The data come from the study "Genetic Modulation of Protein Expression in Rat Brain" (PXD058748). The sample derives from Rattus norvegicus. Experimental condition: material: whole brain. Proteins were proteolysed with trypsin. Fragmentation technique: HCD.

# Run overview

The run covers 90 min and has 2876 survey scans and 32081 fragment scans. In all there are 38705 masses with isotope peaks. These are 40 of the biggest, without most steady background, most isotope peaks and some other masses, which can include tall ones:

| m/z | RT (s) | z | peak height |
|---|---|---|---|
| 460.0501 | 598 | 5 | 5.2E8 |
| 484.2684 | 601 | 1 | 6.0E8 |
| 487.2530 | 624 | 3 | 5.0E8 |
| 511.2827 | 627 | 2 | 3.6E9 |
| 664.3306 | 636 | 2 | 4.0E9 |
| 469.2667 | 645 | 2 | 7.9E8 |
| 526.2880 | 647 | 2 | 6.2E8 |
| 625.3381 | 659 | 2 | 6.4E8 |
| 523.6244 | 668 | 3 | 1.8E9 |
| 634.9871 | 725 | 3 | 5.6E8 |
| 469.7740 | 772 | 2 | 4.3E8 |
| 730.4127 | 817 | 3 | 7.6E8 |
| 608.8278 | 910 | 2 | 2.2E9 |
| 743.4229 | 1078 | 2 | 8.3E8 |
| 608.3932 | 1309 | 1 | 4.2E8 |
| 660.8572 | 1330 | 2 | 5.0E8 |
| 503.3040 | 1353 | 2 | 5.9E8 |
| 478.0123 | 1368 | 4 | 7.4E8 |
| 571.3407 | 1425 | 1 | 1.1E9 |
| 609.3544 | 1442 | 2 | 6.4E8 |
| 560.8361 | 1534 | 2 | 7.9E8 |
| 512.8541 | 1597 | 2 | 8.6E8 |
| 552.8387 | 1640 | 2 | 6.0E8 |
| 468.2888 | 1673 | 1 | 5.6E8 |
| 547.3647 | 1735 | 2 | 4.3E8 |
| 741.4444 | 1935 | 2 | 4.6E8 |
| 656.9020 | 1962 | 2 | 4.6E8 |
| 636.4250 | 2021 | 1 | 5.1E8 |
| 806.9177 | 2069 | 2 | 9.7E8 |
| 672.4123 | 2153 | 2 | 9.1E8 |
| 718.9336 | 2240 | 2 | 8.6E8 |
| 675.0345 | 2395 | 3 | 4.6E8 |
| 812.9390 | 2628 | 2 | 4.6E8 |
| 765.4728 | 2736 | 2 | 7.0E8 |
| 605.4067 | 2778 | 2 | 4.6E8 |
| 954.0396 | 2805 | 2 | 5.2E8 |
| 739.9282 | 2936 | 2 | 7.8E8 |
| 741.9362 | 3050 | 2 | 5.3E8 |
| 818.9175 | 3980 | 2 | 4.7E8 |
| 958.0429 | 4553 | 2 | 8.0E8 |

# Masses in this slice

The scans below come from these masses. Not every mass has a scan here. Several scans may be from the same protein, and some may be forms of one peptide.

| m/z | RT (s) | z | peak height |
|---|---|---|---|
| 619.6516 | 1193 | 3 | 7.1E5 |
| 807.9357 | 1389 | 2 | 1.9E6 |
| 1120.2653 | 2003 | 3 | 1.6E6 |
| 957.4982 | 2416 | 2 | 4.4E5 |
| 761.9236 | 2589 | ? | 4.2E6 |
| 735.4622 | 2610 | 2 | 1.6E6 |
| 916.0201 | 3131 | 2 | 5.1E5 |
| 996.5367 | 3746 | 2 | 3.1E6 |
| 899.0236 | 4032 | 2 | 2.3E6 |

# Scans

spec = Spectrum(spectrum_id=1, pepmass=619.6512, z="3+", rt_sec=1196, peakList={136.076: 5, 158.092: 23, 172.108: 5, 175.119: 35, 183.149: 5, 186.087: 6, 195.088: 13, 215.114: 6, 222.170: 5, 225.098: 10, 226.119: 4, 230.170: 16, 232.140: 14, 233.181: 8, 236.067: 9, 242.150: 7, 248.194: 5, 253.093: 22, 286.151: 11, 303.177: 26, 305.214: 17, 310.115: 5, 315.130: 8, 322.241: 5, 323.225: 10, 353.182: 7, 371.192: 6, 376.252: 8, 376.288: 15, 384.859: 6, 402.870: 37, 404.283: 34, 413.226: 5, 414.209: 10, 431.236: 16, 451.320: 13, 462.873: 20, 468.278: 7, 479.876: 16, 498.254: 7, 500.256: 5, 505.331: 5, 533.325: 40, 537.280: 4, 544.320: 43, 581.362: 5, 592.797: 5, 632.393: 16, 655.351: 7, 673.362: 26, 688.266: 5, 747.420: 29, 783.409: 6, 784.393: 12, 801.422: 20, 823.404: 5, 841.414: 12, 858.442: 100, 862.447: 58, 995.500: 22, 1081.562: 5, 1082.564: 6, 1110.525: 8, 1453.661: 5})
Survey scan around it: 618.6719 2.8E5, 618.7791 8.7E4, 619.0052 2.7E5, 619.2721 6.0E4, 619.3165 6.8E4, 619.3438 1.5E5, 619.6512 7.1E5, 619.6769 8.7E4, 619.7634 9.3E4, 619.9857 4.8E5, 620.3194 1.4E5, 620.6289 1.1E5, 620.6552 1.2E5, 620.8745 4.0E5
Interpreted peaks:
* 175.119 = y1
* 232.140 = y2
* 303.177 = y3
* 431.236 = y4
* 544.320 = y5
* 673.362 = y6
* 801.422 = y7
* 858.442 = y8
* 995.500 = y9
* 498.254 = y9++
* 1110.525 = y10
* 1453.661 = y13
* 404.283 = b1
* 533.325 = b2
* 632.393 = b3
* 747.420 = b4
* 862.447 = b5
* 500.256 = b6++
* 592.797 = b8++
* 158.092 = y1-NH3
* 215.114 = y2-NH3
* 286.151 = y3-NH3
* 413.226 = y4-H2O
* 414.209 = y4-NH3
* 655.351 = y6-H2O
* 783.409 = y7-H2O
* 784.393 = y7-NH3
* 841.414 = y8-NH3
* 376.288 = a1
* 505.331 = a2
* 186.087 = int. GQ
* 195.088 = int. HG
* 225.098 = int. DH-CO
* 242.150 = int. LQ
* 253.093 = int. DH
* 310.115 = int. DHG
* 315.130 = int. GQE
* 353.182 = int. QEL-H2O
* 371.192 = int. QEL
* 305.214 = whole tag
Candidate peptides:
1) [TMTpro]-VEVDDHGQELQAGR, confident, 99%
Source protein: C-type lectin domain family 10 member A (Clec10a, P49301)

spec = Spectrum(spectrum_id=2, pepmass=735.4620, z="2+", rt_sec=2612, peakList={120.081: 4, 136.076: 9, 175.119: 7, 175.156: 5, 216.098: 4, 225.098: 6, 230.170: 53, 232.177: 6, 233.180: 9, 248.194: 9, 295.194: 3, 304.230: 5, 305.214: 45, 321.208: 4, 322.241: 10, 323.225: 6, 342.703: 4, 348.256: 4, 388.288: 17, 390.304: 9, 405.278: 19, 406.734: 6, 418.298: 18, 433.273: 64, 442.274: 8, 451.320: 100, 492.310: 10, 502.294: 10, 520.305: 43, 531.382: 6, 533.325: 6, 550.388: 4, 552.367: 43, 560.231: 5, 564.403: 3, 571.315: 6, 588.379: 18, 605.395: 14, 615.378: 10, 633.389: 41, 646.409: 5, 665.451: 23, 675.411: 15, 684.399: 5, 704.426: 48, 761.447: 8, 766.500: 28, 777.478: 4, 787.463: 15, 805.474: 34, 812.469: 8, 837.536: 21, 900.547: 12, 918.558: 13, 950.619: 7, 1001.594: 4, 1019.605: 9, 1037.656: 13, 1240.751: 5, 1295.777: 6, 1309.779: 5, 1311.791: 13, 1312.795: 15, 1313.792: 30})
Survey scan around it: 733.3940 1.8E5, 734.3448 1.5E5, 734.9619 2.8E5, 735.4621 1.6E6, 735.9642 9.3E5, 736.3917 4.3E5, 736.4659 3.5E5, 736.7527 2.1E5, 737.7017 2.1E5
Interpreted peaks:
* 451.320 = y1
* 552.367 = y2
* 665.451 = y3
* 766.500 = y4
* 837.536 = y5
* 950.619 = y6
* 1037.656 = y7
* 433.273 = b1
* 520.305 = b2
* 633.389 = b3
* 704.426 = b4
* 805.474 = b5
* 918.558 = b6
* 1019.605 = b7
* 502.294 = b2-H2O
* 615.378 = b3-H2O
* 787.463 = b5-H2O
* 900.547 = b6-H2O
* 1001.594 = b7-H2O
* 405.278 = a1
* 492.310 = a2
* 605.395 = a3
* 777.478 = a5
* 305.214 = whole tag
Candidate peptides:
1) [TMTpro]-QSLATLTK[TMTpro], confident, 99%
Source protein: Kazrin (Kazn, Q5FWS6)

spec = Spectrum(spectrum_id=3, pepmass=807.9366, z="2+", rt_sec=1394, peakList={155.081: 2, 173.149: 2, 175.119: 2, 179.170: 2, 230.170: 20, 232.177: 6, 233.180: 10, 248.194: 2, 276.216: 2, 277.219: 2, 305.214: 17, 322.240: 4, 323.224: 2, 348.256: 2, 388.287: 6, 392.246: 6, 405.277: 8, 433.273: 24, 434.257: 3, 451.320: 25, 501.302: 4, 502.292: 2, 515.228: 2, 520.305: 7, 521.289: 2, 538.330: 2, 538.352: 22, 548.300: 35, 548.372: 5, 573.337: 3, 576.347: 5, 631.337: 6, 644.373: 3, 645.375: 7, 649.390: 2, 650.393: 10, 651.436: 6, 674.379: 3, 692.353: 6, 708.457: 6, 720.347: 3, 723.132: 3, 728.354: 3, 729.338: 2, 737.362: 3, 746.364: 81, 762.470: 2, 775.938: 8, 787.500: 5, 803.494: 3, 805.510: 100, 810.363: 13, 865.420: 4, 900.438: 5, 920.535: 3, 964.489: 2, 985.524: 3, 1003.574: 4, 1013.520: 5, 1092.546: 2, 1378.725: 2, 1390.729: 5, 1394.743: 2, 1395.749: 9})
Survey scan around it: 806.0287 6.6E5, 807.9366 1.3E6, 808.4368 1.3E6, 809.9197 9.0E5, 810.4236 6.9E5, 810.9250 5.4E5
Interpreted peaks:
* 451.320 = y1
* 538.352 = y2
* 651.436 = y3
* 708.457 = y4
* 805.510 = y5
* 920.535 = y6
* 433.273 = b1
* 548.300 = b2
* 810.363 = b4
* 787.500 = y5-H2O
* 1003.574 = y7-CH4SO
* 631.337 = b3-CH4SO
* 746.364 = b4-CH4SO
* 900.438 = b6-CH4SO
* 1013.520 = b7-CH4SO
* 405.277 = a1
* 520.305 = a2
* 775.938 = precursor-CH4SO++
* 155.081 = int. PG
* 305.214 = whole tag
Candidate peptides:
1) [TMTpro]-QDM[Oxidation]DPGLSK[TMTpro], confident, 99%
Source protein: Sorbin and SH3 domain-containing protein 2 (Sorbs2, O35413)

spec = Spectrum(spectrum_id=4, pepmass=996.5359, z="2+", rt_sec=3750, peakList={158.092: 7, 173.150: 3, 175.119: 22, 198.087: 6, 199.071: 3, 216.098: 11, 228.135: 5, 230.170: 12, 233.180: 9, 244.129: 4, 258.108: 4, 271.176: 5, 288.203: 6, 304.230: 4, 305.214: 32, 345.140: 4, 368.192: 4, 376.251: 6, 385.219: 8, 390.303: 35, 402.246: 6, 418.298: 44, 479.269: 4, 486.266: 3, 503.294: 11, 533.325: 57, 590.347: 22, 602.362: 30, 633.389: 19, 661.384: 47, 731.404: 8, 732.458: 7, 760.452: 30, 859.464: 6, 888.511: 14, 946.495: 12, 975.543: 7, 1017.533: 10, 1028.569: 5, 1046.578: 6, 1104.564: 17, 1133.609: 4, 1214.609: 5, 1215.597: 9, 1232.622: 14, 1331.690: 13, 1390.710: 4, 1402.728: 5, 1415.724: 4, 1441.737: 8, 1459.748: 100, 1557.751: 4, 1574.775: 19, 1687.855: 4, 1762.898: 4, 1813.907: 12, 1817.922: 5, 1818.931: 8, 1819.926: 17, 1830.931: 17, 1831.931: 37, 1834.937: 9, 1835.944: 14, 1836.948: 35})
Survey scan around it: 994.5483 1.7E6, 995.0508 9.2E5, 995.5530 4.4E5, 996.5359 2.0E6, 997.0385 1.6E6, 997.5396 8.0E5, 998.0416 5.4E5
Interpreted peaks:
* 175.119 = y1
* 288.203 = y2
* 402.246 = y3
* 503.294 = y4
* 602.362 = y5
* 731.404 = y6
* 859.464 = y7
* 946.495 = y8
* 1017.533 = y9
* 1104.564 = y10
* 1232.622 = y11
* 1331.690 = y12
* 1402.728 = y13
* 1459.748 = y14
* 1574.775 = y15
* 418.298 = b1
* 533.325 = b2
* 590.347 = b3
* 661.384 = b4
* 760.452 = b5
* 888.511 = b6
* 975.543 = b7
* 1046.578 = b8
* 1133.609 = b9
* 1390.710 = b11
* 158.092 = y1-NH3
* 271.176 = y2-NH3
* 385.219 = y3-NH3
* 486.266 = y4-NH3
* 1214.609 = y11-H2O
* 1215.597 = y11-NH3
* 1441.737 = y14-H2O
* 1557.751 = y15-NH3
* 1028.569 = b8-H2O
* 1687.855 = b14-NH3
* 390.303 = a1
* 633.389 = a4
* 732.458 = a5
* 198.087 = int. QS-H2O
* 216.098 = int. QS
* 228.135 = int. VQ
* 258.108 = int. QE
* 345.140 = int. SQE
* 305.214 = whole tag
Candidate peptides:
1) [TMTpro]-IDGAVQSASQEVTNLR, confident, 99%
Source protein: Kazrin (Kazn, Q5FWS6)

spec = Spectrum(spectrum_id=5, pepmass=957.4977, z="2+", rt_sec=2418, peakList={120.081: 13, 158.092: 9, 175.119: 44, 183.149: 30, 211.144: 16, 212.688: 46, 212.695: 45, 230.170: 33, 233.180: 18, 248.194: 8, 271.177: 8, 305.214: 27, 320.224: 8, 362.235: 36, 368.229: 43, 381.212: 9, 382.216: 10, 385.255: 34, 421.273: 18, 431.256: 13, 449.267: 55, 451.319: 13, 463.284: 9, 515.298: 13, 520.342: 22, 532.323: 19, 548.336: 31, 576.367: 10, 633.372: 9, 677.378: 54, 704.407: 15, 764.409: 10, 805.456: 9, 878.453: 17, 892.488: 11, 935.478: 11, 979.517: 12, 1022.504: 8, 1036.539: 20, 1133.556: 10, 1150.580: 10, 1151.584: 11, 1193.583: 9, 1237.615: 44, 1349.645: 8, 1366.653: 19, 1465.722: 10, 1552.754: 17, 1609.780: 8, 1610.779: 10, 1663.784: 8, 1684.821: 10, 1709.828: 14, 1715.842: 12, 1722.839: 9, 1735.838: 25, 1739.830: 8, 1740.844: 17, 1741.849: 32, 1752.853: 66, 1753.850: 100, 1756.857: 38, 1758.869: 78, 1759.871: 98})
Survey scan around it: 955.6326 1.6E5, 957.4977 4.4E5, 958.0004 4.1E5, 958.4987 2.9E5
Interpreted peaks:
* 175.119 = y1
* 385.255 = y3
* 532.323 = y4
* 633.372 = y5
* 704.407 = y6
* 805.456 = y7
* 892.488 = y8
* 979.517 = y9
* 1036.539 = y10
* 1150.580 = y11
* 1237.615 = y12
* 1366.653 = y13
* 1465.722 = y14
* 1552.754 = y15
* 362.235 = b1
* 449.267 = b2
* 548.336 = b3
* 677.378 = b4
* 764.409 = b5
* 878.453 = b6
* 935.478 = b7
* 1022.504 = b8
* 158.092 = y1-NH3
* 271.177 = y2-NH3
* 368.229 = y3-NH3
* 515.298 = y4-NH3
* 1133.556 = y11-NH3
* 431.256 = b2-H2O
* 1722.839 = b15-NH3
* 421.273 = a2
* 520.342 = a3
* 183.149 = int. PL-CO
* 211.144 = int. PL
* 120.081 = imm F
* 305.214 = whole tag
* 1151.584 = y11 M+1
Candidate peptides:
1) [TMTpro]-GSVESNGSSTATFPLR, confident, 99%
Source protein: Neural cell adhesion molecule L1-like protein (Chl1, M0RC17)

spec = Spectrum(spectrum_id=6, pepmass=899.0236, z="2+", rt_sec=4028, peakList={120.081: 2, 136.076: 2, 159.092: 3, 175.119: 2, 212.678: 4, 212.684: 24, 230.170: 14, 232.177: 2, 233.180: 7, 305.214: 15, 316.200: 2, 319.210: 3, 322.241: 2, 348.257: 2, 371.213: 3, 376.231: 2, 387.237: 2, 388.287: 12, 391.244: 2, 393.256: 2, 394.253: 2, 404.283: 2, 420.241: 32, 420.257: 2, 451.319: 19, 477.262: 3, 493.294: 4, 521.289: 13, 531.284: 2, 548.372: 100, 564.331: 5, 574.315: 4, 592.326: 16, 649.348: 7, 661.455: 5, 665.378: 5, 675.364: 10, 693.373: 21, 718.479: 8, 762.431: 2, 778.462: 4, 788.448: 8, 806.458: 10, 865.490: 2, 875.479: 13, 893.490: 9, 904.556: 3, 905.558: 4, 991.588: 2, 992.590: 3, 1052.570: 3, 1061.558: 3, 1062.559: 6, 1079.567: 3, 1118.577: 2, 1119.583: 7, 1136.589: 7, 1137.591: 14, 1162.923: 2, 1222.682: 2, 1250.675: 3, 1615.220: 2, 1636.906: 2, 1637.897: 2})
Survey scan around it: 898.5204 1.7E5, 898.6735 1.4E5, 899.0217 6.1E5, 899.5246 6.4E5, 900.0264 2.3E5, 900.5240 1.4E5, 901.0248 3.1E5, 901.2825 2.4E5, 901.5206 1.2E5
Interpreted peaks:
* 451.319 = y1
* 548.372 = y2
* 661.455 = y3
* 718.479 = y4
* 904.556 = y5
* 991.588 = y6
* 420.241 = b1
* 521.289 = b2
* 592.326 = b3
* 693.373 = b4
* 806.458 = b5
* 893.490 = b6
* 1079.567 = b7
* 1136.589 = b8
* 574.315 = b3-H2O
* 675.364 = b4-H2O
* 788.448 = b5-H2O
* 875.479 = b6-H2O
* 1061.558 = b7-H2O
* 1118.577 = b8-H2O
* 493.294 = a2
* 564.331 = a3
* 665.378 = a4
* 778.462 = a5
* 865.490 = a6
* 159.092 = imm W
* 305.214 = whole tag
Candidate peptides:
1) [TMTpro]-DTATLSWGLPK[TMTpro], confident, 99%
Source protein: Neural cell adhesion molecule L1-like protein (Chl1, M0RC17)

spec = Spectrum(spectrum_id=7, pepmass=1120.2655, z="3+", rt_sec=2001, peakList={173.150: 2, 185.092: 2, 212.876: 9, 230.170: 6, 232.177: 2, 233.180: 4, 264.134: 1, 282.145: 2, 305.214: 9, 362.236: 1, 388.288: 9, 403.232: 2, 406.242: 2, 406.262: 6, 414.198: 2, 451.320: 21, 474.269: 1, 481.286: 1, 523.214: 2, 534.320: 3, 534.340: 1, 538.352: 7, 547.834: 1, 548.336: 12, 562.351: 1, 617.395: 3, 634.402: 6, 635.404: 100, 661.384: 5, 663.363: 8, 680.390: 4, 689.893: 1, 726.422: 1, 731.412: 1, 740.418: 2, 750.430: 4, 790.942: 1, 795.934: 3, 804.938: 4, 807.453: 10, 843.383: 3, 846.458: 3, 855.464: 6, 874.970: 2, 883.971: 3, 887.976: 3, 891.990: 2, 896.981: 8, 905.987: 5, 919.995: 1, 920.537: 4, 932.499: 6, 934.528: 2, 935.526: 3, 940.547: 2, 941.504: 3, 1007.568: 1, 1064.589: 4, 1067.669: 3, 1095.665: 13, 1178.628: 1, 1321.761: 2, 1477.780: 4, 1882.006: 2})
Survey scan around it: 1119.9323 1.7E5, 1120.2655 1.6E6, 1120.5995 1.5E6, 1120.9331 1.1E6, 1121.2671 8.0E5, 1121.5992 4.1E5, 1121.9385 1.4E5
Interpreted peaks:
* 451.320 = y1
* 538.352 = y2
* 635.404 = y3
* 750.430 = y4
* 807.453 = y5
* 920.537 = y6
* 1007.568 = y7
* 1064.589 = y8
* 1178.628 = y9
* 1477.780 = y12
* 406.262 = b1
* 534.320 = b2
* 663.363 = b3
* 1095.665 = b4
* 548.336 = b4++
* 1321.761 = b6
* 661.384 = b6++
* 689.893 = b7++
* 740.418 = b8++
* 804.938 = b9++
* 855.464 = b10++
* 905.987 = b11++
* 1882.006 = b12
* 941.504 = b12++
* 617.395 = y3-H2O
* 731.412 = b8-H2O++
* 795.934 = b9-H2O++
* 846.458 = b10-H2O++
* 896.981 = b11-H2O++
* 932.499 = b12-H2O++
* 1067.669 = a4
* 185.092 = int. PS
* 414.198 = int. PTTN
* 562.351 = int. EK[TMTpro]
* 305.214 = whole tag
Candidate peptides:
1) [TMTpro]-TQEK[TMTpro]PEGTETTAPTTNGSLGDPSK[TMTpro], confident, 99%
Source protein: LIM and cysteine-rich domains protein 1 (Lmcd1, Q6AYF2)

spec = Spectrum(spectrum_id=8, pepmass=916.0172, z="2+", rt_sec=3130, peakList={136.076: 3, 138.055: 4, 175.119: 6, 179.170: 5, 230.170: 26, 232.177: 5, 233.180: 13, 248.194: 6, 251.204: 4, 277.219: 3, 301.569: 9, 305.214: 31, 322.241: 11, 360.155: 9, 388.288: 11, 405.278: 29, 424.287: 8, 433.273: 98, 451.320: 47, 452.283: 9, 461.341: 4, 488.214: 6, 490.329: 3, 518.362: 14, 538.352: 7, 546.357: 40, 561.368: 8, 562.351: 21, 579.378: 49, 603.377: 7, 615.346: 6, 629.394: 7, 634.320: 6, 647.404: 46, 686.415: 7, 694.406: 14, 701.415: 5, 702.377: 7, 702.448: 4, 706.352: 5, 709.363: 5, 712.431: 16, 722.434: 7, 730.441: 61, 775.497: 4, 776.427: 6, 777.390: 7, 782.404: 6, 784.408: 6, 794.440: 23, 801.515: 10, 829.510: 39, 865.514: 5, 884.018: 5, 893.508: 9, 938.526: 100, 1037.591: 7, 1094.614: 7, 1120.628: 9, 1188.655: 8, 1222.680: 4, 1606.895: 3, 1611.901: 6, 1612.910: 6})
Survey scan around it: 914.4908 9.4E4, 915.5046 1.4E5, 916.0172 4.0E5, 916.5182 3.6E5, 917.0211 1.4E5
Interpreted peaks:
* 451.320 = y1
* 579.378 = y2
* 694.406 = y3
* 938.526 = y5
* 1037.591 = y6
* 433.273 = b1
* 546.357 = b2
* 647.404 = b3
* 794.440 = b4
* 893.508 = b5
* 561.368 = y2-H2O
* 562.351 = y2-NH3
* 1120.628 = y7-CH4SO
* 629.394 = b3-H2O
* 730.441 = b4-CH4SO
* 776.427 = b4-H2O
* 829.510 = b5-CH4SO
* 1188.655 = b8-CH4SO
* 405.278 = a1
* 518.362 = a2
* 865.514 = a5
* 884.018 = precursor-CH4SO++
* 360.155 = int. PFD
* 488.214 = int. PFDQ
* 305.214 = whole tag
Candidate peptides:
1) [TMTpro]-QITM[Oxidation]VPFDQK[TMTpro], confident, 99%
Source protein: Rho GTPase-activating protein 26 (Arhgap26, A0A8I6APL5)

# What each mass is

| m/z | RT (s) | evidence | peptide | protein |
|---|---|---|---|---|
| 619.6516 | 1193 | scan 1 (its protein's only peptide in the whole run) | [TMTpro]-VEVDDHGQELQAGR | Clec10a (rests on one peptide) |
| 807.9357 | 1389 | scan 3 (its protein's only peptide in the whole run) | [TMTpro]-QDM[Oxidation]DPGLSK[TMTpro] | Sorbs2 (rests on one peptide) |
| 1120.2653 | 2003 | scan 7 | [TMTpro]-TQEK[TMTpro]PEGTETTAPTTNGSLGDPSK[TMTpro] | Lmcd1 |
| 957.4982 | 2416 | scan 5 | [TMTpro]-GSVESNGSSTATFPLR | Chl1 |
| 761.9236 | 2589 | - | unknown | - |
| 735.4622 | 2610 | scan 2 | [TMTpro]-QSLATLTK[TMTpro] | Kazn |
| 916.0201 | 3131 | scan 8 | [TMTpro]-QITM[Oxidation]VPFDQK[TMTpro] | Arhgap26 |
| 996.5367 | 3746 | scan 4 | [TMTpro]-IDGAVQSASQEVTNLR | Kazn |
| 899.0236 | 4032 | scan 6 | [TMTpro]-DTATLSWGLPK[TMTpro] | Chl1 |

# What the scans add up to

- Scans 2 and 4: 2 peptides of Kazrin (Kazn, Q5FWS6). These scans cover residues 12-27 and 250-257 of its 780 residues.
- Scans 5 and 6: 2 peptides of Neural cell adhesion molecule L1-like protein (Chl1, M0RC17). These scans cover residues 945-955 and 1208-1223 of its 1224 residues.